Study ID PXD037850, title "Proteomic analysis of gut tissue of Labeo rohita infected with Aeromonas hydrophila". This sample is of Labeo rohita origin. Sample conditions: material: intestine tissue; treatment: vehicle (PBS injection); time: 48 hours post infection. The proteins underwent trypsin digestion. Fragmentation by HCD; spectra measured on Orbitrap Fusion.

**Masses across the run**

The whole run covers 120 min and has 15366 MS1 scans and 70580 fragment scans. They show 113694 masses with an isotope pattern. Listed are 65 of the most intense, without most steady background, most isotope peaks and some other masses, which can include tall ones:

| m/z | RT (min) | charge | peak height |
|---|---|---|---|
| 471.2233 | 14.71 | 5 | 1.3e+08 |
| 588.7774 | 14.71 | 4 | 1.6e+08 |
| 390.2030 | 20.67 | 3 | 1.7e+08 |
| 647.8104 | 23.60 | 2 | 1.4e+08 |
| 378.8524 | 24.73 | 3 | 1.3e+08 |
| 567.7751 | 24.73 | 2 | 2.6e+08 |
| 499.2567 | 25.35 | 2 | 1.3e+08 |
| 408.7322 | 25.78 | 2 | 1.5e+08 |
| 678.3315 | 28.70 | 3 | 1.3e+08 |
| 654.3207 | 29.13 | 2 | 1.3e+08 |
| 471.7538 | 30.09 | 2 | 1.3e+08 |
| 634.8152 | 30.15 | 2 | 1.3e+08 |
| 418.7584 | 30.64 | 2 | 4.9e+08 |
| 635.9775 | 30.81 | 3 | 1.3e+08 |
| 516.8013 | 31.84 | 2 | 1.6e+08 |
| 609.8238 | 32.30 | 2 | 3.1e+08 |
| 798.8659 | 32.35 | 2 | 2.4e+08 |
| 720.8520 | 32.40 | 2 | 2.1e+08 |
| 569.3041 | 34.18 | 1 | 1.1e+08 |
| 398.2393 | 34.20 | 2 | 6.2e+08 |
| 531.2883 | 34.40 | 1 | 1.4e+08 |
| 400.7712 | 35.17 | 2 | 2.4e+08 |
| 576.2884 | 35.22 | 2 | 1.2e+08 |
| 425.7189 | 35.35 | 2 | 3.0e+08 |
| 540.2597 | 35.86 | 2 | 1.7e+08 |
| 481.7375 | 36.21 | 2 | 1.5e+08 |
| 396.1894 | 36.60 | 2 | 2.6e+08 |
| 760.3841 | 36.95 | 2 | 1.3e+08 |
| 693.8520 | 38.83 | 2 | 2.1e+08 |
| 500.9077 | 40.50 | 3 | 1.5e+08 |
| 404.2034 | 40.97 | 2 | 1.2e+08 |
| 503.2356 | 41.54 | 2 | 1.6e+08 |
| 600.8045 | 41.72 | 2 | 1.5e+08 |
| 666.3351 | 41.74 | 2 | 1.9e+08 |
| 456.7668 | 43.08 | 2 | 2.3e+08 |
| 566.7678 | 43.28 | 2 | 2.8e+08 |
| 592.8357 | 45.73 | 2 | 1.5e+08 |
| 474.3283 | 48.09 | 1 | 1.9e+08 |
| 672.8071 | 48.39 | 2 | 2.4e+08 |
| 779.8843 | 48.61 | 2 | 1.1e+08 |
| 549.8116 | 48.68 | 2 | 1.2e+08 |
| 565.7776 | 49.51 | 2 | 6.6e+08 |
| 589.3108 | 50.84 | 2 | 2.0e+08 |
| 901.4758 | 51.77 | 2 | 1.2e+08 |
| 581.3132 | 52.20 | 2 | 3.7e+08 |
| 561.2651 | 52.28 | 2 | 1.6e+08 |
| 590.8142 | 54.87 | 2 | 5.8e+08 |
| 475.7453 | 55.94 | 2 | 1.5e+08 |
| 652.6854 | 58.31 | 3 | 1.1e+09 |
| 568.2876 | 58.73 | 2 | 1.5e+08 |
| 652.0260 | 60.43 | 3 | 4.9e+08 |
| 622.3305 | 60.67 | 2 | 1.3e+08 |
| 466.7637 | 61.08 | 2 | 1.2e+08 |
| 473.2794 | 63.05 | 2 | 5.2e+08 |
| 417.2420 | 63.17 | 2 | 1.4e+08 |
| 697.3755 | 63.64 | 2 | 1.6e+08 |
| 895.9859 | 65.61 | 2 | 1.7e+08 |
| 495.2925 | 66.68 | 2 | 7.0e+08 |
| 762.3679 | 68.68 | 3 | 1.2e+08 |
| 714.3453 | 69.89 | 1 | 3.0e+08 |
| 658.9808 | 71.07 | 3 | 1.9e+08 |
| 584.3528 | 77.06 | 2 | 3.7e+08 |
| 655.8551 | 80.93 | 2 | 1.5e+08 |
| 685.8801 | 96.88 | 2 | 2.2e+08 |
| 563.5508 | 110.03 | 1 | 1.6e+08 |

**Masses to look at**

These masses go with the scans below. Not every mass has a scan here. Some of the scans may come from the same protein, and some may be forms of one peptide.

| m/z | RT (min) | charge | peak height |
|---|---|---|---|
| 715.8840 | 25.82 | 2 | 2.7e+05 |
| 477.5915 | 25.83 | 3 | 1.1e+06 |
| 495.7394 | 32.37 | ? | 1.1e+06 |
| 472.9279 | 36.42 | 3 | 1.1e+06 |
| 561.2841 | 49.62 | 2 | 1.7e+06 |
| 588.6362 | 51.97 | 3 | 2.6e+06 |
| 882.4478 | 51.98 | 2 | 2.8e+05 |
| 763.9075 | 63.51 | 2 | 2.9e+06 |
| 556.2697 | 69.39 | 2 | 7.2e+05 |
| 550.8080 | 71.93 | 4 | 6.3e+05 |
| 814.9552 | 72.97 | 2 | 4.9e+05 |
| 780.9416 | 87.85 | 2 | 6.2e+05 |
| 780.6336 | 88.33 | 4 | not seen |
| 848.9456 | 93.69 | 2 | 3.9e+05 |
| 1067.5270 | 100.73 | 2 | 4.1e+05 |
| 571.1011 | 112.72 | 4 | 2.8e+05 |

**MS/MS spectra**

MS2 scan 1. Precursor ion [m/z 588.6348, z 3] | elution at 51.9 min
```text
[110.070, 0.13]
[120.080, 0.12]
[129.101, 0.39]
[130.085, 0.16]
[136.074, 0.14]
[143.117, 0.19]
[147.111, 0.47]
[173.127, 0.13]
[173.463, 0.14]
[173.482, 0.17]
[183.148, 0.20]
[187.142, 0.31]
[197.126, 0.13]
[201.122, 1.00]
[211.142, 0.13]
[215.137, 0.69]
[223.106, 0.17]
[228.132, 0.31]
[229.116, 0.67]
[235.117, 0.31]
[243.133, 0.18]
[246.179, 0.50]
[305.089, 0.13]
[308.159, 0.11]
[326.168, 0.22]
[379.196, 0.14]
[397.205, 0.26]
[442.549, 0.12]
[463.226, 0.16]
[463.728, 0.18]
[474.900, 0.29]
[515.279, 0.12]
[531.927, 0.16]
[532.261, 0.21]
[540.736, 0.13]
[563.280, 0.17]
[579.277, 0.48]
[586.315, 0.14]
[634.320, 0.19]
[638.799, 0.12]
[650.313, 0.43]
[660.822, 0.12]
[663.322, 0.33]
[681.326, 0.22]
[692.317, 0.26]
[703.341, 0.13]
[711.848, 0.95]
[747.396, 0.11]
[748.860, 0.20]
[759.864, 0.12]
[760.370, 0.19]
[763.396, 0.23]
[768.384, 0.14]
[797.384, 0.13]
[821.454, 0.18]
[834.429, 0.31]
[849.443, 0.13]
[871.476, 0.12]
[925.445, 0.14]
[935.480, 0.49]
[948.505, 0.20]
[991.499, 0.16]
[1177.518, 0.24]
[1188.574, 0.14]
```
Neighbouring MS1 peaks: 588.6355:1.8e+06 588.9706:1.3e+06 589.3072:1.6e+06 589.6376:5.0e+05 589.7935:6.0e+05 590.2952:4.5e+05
Matched peaks: {"y1 +K": 147.11, "y2 +V": 246.18, "y10": 1188.57, "y11^2+ +H": 663.32, "y12^2+ +P": 711.85, "y12^3+": 474.90, "y13^2+ +L": 768.38, "b2 +DL": 229.12, "b13^2+": 759.86, "y1-H2O": 129.10, "y1-NH3": 130.09, "y12-NH3^2+": 703.34, "a2": 201.12, "imm. H": 110.07, "b13^2+ iso1": 760.37}
Peptide candidates:
  DLLPHEEADRLNDVK (90%)
Source protein: Calcium uniporter protein (ROHU_019903, A0A498N0B1)
Probable second peptide in the scan: EITALAPSTM[Oxidation]K, charge 2, m/z 589.31; its peaks: b2 243.13, y5 579.28, y6 650.31, y7 763.40, y8 834.43, y9 935.48

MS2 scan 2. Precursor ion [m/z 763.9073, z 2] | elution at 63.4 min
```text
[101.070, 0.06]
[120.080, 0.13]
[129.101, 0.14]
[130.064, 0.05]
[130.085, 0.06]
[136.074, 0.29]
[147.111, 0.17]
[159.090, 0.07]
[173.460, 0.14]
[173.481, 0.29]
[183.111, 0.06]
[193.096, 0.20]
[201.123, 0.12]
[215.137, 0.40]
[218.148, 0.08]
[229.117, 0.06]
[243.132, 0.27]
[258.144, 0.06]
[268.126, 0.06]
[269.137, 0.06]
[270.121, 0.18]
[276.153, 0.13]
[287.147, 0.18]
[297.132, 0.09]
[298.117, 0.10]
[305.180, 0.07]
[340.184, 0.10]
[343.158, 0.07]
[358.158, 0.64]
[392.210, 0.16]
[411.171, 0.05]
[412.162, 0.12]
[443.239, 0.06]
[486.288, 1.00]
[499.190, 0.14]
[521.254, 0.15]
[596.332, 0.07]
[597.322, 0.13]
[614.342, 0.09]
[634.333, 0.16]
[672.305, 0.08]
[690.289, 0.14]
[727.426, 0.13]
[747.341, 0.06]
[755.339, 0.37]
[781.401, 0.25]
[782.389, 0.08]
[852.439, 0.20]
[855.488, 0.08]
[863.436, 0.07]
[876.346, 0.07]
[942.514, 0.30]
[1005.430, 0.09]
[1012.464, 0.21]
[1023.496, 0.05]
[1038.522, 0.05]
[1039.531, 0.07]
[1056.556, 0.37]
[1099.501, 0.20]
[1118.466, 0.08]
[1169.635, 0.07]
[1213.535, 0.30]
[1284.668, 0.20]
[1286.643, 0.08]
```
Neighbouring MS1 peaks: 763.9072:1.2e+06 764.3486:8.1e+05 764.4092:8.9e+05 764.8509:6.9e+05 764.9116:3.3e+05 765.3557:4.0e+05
Matched peaks: {"y1 +K": 147.11, "y2 +E": 276.15, "y4 +PL": 486.29, "y5 +Q": 614.34, "y6 +L": 727.43, "y7 +Q": 855.49, "y8 +S": 942.51, "y9 +N": 1056.56, "y10 +L": 1169.64, "y11 +D": 1284.67, "b2 +LE": 243.13, "b3 +D": 358.16, "b6 +LNS": 672.31, "y1-H2O": 129.10, "y1-NH3": 130.09, "y2-H2O": 258.14, "y5-H2O": 596.33, "y5-NH3": 597.32, "y9-NH3": 1039.53, "y11-NH3^2+": 634.33, "b9-H2O": 1023.50, "a2": 215.14, "DL-CO internal": 201.12, "DL internal": 229.12, "PLE internal": 340.18, "DLN internal": 343.16, "imm. Q": 101.07}
Peptide candidates:
  LEDLNSQLQPLEK (99%)
Source protein: Calcium uniporter protein (ROHU_019903, A0A498N0B1)

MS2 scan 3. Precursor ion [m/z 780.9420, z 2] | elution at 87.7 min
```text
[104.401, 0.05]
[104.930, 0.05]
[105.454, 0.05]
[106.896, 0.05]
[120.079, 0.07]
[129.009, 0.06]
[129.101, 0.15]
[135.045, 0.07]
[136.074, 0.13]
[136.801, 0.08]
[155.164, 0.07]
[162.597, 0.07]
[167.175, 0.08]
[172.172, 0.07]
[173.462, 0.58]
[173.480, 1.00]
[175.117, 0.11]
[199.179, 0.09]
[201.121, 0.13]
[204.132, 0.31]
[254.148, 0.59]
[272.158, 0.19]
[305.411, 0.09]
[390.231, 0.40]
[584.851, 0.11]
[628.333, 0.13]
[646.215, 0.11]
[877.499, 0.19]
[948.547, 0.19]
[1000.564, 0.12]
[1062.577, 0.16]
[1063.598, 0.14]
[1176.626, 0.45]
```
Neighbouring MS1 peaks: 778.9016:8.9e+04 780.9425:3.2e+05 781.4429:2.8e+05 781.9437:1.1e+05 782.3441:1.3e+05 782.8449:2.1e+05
Matched peaks: {"y2 +GK": 204.13, "y4 +SV": 390.23, "y8": 877.50, "y9 +A": 948.55, "y10 +N": 1062.58, "y11 +N": 1176.63, "b3 +ASL": 272.16, "y1-H2O": 129.10, "b3-H2O": 254.15, "SL internal": 201.12, "imm. F": 120.08}
Peptide candidates:
  ASLINNAFQLVSVGK (99%)
Source protein: Aminopeptidase (ROHU_016448, A0A498NJS0)

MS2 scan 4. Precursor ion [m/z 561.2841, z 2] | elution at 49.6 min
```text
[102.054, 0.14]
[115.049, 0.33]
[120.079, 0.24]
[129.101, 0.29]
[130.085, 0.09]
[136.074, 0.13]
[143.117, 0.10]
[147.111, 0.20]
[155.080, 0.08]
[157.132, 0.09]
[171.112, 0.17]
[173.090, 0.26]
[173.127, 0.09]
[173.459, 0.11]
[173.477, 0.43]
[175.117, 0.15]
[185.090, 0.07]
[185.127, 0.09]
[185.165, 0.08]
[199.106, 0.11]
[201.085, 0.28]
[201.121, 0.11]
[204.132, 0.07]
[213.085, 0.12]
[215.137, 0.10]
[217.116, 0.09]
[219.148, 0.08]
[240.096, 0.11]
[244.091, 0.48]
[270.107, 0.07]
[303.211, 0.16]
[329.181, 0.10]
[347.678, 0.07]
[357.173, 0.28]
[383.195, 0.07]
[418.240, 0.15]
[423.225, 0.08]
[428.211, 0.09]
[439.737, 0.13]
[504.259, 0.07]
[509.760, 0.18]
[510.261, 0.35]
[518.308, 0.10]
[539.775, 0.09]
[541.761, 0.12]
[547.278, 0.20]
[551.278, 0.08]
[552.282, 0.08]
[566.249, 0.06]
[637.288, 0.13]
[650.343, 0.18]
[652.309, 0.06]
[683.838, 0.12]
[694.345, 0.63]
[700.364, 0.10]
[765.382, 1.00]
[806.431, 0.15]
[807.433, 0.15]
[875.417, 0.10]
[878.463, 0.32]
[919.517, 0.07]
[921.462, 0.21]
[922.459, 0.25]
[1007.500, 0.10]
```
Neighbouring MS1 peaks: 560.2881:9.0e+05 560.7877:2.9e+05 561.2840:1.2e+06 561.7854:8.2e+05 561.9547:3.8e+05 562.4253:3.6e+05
Matched peaks: {"y1 +K": 147.11, "y5": 694.35, "y5^2+": 347.68, "y6 +A": 765.38, "y6^2+": 383.20, "y7 +I": 878.46, "y7^2+": 439.74, "y8 +E": 1007.50, "y8^2+": 504.26, "b2 +NE": 244.09, "b3 +I": 357.17, "b4 +A": 428.21, "y1-H2O": 129.10, "y1-NH3": 130.09, "a3": 329.18, "prec-H2O^2+": 552.28, "imm. E": 102.05, "imm. F": 120.08}
Peptide candidates:
  NEIAVFWDK (98%)
Source protein: Tetratricopeptide repeat 17 (ROHU_001474, A0A498P1G3)
Probable second peptide in the scan: TPDGVVQEFK, charge 2, m/z 560.29; its peaks: b2 199.11, y4 551.28, y5 650.34, y7 806.43, y8 921.46

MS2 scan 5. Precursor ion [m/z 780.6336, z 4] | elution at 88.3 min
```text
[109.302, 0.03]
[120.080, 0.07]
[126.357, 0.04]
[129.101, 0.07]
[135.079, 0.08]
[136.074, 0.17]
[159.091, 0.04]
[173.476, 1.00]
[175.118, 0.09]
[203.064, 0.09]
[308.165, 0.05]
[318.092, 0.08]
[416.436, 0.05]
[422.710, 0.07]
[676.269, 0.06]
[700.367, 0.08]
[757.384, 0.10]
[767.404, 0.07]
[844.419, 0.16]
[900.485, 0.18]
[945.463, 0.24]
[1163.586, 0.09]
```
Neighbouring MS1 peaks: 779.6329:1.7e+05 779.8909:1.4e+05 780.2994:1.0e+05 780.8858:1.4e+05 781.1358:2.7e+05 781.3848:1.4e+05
Matched peaks: {"y1 +R": 175.12, "y6": 700.37, "y7 +G": 757.38, "y8 +S": 844.42, "y8^2+": 422.71, "y9 +T": 945.46, "b2 +SD": 203.06, "b3 +D": 318.09, "imm. F": 120.08, "imm. Y": 136.07, "imm. W": 159.09}
Peptide candidates:
  SDDPSQTSSFLWHVPLTYITSGSTTVHR (90%)
Source protein: Aminopeptidase (ROHU_016448, A0A498NJS0)

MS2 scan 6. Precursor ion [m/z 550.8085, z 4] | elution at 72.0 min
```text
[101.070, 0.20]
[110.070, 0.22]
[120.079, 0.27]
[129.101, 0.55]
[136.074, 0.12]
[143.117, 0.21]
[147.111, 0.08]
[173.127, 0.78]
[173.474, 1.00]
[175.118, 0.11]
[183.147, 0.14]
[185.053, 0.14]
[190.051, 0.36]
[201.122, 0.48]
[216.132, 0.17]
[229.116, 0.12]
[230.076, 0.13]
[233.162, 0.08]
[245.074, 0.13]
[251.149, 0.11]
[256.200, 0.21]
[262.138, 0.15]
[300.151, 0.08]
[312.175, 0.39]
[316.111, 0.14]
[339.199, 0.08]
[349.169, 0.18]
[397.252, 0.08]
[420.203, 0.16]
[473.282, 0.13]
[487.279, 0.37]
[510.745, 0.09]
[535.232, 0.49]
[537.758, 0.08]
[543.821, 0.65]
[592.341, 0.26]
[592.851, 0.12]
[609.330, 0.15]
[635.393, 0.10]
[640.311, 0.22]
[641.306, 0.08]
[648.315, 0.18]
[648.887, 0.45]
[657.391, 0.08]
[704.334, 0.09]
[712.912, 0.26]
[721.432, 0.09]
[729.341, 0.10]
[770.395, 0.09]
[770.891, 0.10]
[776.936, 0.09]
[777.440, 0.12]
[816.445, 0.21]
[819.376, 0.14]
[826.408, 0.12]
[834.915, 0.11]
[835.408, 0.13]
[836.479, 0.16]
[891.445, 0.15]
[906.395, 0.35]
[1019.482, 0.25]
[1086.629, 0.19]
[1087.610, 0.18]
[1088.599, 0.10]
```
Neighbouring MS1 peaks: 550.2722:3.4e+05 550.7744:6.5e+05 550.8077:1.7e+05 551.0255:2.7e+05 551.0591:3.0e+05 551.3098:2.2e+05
Matched peaks: {"y2 +KD": 262.14, "y3 +S": 349.17, "y4 +A": 420.20, "y5 +D": 535.23, "y6 +I": 648.32, "b8^2+": 487.28, "b9 +L": 1086.63, "b9^2+": 543.82, "b10^2+ +P": 592.34, "b11^2+ +I": 648.89, "b12^2+ +Q": 712.91, "b13^2+ +Q": 776.94, "IDA internal": 300.15, "PLQ internal": 339.20, "imm. Q": 101.07, "imm. H": 110.07, "b13^2+ iso1": 777.44}
Peptide candidates:
  LRDPLQLHLPIQQIDASKD (99%)
Source protein: Calcium uniporter protein (ROHU_019903, A0A498N0B1)

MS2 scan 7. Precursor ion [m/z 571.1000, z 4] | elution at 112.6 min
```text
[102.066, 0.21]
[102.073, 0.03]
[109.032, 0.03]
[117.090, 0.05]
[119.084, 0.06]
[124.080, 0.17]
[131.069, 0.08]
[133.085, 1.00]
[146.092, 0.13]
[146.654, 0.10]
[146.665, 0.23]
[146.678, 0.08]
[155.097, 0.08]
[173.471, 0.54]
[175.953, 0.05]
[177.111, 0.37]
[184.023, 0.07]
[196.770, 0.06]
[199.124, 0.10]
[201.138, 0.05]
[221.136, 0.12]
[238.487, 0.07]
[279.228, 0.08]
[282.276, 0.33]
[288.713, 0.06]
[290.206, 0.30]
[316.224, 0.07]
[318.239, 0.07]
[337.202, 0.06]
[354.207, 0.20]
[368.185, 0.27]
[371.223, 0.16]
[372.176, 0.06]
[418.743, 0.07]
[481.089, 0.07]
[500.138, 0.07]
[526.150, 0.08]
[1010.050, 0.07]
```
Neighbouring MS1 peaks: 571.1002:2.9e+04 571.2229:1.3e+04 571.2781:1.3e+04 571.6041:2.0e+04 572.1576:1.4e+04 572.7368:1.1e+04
Matched peaks: -
Peptide candidates: unassigned

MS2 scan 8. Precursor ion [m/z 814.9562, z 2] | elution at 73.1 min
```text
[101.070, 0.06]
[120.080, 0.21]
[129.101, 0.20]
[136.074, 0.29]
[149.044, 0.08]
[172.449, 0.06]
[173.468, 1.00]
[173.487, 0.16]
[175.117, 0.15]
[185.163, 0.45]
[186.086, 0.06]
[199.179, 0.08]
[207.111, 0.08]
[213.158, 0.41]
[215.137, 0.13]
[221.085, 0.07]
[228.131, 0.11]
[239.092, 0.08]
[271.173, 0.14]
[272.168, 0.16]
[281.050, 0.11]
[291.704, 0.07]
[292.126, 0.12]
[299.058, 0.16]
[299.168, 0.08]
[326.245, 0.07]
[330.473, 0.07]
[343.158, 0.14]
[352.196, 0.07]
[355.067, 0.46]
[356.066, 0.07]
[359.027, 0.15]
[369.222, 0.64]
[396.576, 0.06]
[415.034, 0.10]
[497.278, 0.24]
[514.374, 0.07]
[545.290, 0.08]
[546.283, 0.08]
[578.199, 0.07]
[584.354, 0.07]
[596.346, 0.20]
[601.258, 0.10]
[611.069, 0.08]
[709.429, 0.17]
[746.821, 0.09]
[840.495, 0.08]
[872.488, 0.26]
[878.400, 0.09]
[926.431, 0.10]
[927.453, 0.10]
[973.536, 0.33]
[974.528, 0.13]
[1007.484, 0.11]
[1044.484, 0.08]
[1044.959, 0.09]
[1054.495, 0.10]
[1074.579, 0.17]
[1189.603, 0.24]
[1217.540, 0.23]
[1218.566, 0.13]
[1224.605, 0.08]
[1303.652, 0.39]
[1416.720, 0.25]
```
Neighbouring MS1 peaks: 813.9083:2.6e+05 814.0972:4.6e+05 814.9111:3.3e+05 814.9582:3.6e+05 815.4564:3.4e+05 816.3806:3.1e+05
Matched peaks: {"y1 +R": 175.12, "y2 +P": 272.17, "y3 +P": 369.22, "y4 +Q": 497.28, "y5 +V": 596.35, "y6 +L": 709.43, "y7 +Y": 872.49, "y8 +T": 973.54, "y9 +T": 1074.58, "y10 +D": 1189.60, "y11 +N": 1303.65, "y12 +I": 1416.72, "b2 +LV": 213.16, "b3 +I": 326.25, "y3-NH3": 352.20, "a2": 185.16, "IN internal": 228.13, "IND internal": 343.16, "imm. Q": 101.07, "imm. Y": 136.07}
Peptide candidates:
  LVINDTTYLVQPPR (99%)
Source protein: Calcium uniporter protein (ROHU_019903, A0A498N0B1)

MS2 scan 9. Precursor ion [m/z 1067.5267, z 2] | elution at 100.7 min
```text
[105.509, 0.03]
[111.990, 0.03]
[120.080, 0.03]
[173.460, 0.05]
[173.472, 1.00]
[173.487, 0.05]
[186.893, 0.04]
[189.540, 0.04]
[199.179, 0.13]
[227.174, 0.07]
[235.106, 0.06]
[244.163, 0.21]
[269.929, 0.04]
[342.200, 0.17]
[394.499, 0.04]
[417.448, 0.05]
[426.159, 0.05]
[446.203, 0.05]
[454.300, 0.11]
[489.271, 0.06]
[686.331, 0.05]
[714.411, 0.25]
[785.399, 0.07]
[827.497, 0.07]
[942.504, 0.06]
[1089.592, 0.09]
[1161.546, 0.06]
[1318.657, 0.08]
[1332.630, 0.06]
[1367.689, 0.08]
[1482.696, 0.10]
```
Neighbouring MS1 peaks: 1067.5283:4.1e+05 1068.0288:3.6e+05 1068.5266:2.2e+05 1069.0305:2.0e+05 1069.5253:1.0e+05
Matched peaks: {"y2 +PK": 244.16, "y4 +PL": 454.30, "y6 +PY": 714.41, "y7 +I": 827.50, "y9 +FD": 1089.59, "y11 +DY": 1367.69, "y12 +D": 1482.70, "b2 +LL": 227.17, "b3 +D": 342.20, "b4 +F": 489.27, "a2": 199.18, "imm. F": 120.08}
Peptide candidates:
  LLDFYDDYFDIPYPLPK (99%)
Source protein: Aminopeptidase (ROHU_016448, A0A498NJS0)

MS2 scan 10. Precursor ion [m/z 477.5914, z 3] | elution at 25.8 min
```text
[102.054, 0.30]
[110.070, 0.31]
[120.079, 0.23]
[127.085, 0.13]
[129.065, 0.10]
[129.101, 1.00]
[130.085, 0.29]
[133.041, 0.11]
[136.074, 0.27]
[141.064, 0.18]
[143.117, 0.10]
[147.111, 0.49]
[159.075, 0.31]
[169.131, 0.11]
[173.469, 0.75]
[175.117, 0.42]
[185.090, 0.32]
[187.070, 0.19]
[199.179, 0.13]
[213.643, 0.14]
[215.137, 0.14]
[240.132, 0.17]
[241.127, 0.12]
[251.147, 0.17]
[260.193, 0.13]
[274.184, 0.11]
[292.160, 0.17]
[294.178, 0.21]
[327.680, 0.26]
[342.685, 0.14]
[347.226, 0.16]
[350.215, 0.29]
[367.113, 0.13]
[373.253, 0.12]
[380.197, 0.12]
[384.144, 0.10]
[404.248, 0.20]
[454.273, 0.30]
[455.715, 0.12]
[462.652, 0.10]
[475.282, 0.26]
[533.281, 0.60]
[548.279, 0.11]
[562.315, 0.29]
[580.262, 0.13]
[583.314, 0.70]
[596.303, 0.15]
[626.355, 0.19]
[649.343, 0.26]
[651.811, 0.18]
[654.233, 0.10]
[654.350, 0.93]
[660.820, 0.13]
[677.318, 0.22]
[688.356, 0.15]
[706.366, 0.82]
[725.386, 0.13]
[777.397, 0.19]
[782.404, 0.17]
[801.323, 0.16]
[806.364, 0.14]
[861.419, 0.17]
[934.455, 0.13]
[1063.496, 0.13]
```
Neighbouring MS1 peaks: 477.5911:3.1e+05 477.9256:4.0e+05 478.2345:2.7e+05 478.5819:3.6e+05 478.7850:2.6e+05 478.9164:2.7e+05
Matched peaks: {"y1 +K": 147.11, "y2 +I": 260.19, "y3 +S": 347.23, "y4 +G": 404.25, "y5 +A": 475.28, "y6 +S": 562.32, "y7 +S": 649.34, "y8 +G": 706.37, "y9 +A": 777.40, "b4": 454.27, "b5 +E": 583.31, "b5^2+": 292.16, "b6 +A": 654.35, "b6^2+": 327.68, "b7 +A": 725.39, "b8 +G": 782.40, "y1-H2O": 129.10, "y1-NH3": 130.09, "y8-H2O": 688.36, "y9-H2O^2+": 380.20, "b2-NH3": 241.13, "a6": 626.36, "imm. E": 102.05}
Peptide candidates:
  TRPVEAAGSSAGSIK (99%)
Source protein: Src substrate cortactin (H4Q32_014141, A0ABQ8LT24)

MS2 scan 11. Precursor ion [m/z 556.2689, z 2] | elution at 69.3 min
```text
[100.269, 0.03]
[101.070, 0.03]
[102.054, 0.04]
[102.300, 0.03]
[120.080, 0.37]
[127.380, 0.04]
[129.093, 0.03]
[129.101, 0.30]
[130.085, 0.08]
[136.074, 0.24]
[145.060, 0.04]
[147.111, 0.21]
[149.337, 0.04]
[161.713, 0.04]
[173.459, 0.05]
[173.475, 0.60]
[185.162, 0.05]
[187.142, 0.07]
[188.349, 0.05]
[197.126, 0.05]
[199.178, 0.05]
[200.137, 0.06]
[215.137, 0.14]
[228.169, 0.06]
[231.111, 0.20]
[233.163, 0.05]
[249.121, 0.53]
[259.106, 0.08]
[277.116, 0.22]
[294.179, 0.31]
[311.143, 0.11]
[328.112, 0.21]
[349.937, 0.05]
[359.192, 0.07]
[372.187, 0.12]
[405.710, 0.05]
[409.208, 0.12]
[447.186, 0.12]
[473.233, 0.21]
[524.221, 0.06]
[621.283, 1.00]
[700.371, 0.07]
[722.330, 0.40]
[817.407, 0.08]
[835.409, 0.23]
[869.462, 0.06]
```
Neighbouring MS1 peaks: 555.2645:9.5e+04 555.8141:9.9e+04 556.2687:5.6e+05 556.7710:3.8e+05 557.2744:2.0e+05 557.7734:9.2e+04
Matched peaks: {"y1 +K": 147.11, "y2 +F": 294.18, "y3 +D": 409.21, "y5 +PD": 621.28, "y5^2+": 311.14, "y6 +T": 722.33, "y7 +L": 835.41, "b2 +EF": 277.12, "y1-H2O": 129.10, "y1-NH3": 130.09, "y7-H2O": 817.41, "b2-H2O": 259.11, "b3-H2O": 372.19, "b4-H2O": 473.23, "a1": 102.05, "a2": 249.12, "LT-CO internal": 187.14, "LT-H2O internal": 197.13, "LT internal": 215.14, "PDD internal": 328.11, "imm. F": 120.08}
Peptide candidates:
  EFLTPDDFK (99%)
Source protein: Aminopeptidase (ROHU_016448, A0A498NJS0)

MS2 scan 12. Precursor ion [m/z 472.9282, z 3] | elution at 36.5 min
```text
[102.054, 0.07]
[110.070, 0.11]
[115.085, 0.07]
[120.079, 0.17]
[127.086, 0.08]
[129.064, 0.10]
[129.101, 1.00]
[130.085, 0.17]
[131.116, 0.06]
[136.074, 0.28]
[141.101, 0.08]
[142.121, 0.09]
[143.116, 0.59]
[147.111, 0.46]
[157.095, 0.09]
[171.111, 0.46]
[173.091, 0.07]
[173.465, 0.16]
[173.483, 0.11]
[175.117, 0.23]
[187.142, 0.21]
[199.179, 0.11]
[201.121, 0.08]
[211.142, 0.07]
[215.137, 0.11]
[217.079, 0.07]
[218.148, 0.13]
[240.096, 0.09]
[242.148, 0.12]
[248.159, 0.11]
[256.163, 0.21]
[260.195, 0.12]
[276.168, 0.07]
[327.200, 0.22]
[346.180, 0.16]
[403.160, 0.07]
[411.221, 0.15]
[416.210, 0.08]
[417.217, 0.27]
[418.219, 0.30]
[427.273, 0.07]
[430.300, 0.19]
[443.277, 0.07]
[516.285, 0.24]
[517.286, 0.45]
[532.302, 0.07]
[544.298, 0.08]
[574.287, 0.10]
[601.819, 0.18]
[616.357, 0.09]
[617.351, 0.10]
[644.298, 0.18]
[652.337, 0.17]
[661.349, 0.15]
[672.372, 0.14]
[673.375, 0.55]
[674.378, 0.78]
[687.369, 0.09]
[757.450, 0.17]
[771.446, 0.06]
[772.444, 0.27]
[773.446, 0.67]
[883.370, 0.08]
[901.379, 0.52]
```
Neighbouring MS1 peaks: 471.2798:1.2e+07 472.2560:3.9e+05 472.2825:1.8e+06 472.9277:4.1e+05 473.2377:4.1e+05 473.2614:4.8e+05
Matched peaks: {"y1 +K": 147.11, "y2 +L": 260.20, "y7": 757.45, "y8^2+ +K": 443.28, "y10^2+ +SD": 544.30, "y11^2+ +D": 601.82, "y12^2+ +T": 652.34, "b2 +LT": 215.14, "y1-H2O": 129.10, "y1-NH3": 130.09, "a2": 187.14}
Peptide candidates:
  LTDSDKGQLQALK (90%)
Source protein: Aminopeptidase (ROHU_016448, A0A498NJS0)

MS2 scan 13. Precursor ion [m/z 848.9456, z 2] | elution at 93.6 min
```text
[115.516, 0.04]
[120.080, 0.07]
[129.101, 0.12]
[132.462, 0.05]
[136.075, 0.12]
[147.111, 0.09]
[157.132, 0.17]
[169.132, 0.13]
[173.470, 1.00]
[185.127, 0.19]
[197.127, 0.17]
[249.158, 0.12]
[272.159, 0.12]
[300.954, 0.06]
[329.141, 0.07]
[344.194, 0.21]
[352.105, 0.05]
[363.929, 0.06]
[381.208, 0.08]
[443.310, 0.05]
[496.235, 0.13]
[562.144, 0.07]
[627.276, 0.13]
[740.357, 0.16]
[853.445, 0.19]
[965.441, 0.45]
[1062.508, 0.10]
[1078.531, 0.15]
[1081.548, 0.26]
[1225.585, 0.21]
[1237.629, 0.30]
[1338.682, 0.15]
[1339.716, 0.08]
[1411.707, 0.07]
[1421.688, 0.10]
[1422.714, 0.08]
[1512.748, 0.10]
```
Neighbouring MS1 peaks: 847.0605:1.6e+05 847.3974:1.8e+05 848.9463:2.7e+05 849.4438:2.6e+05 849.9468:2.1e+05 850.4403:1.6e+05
Matched peaks: {"y1 +K": 147.11, "y3 +SF": 381.21, "y4 +D": 496.24, "y5 +M": 627.28, "y6 +L": 740.36, "y7 +L": 853.45, "y9 +DI": 1081.55, "y11 +GV": 1237.63, "y12 +T": 1338.68, "y14 +SS": 1512.75, "b2 +IA": 185.13, "b3 +S": 272.16, "y1-H2O": 129.10, "a2": 157.13, "imm. F": 120.08}
Peptide candidates:
  IASSTGVDILLMDSFK (99%)
Source protein: Calcium uniporter protein (ROHU_019903, A0A498N0B1)

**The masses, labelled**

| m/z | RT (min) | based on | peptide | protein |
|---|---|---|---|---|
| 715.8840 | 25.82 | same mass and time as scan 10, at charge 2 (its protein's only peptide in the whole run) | TRPVEAAGSSAGSIK | Src substrate cortactin (A0ABQ8LT24) (rests on one peptide) |
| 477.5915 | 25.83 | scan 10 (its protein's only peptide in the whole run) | TRPVEAAGSSAGSIK | Src substrate cortactin (A0ABQ8LT24) (rests on one peptide) |
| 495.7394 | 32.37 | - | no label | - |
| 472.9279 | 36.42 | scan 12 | LTDSDKGQLQALK | Aminopeptidase (A0A498NJS0) |
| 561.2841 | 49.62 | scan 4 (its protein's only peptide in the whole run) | NEIAVFWDK | Tetratricopeptide repeat 17 (A0A498P1G3) (rests on one peptide) |
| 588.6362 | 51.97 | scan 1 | DLLPHEEADRLNDVK | Calcium uniporter protein (A0A498N0B1) |
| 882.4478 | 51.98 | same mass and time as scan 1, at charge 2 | DLLPHEEADRLNDVK | Calcium uniporter protein (A0A498N0B1) |
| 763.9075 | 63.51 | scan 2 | LEDLNSQLQPLEK | Calcium uniporter protein (A0A498N0B1) |
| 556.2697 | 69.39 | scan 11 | EFLTPDDFK | Aminopeptidase (A0A498NJS0) |
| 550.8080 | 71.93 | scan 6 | LRDPLQLHLPIQQIDASKD | Calcium uniporter protein (A0A498N0B1) |
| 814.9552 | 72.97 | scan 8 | LVINDTTYLVQPPR | Calcium uniporter protein (A0A498N0B1) |
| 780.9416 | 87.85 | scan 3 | ASLINNAFQLVSVGK | Aminopeptidase (A0A498NJS0) |
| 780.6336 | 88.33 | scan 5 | SDDPSQTSSFLWHVPLTYITSGSTTVHR | Aminopeptidase (A0A498NJS0) |
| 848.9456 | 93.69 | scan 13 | IASSTGVDILLMDSFK | Calcium uniporter protein (A0A498N0B1) |
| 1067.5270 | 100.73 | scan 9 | LLDFYDDYFDIPYPLPK | Aminopeptidase (A0A498NJS0) |
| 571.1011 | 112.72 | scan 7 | no label | - |

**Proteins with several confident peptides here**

- Scans 1, 2, 6, 8 and 13: 5 peptides of Calcium uniporter protein (ROHU_019903, A0A498N0B1). These scans cover residues 79-108, 110-124, 151-163 and 278-296 of its 296 residues.
- Scans 3, 5, 9, 11 and 12: 5 peptides of Aminopeptidase (ROHU_016448, A0A498NJS0). These scans cover residues 97-109, 278-294, 439-447, 546-573 and 631-645 of its 940 residues.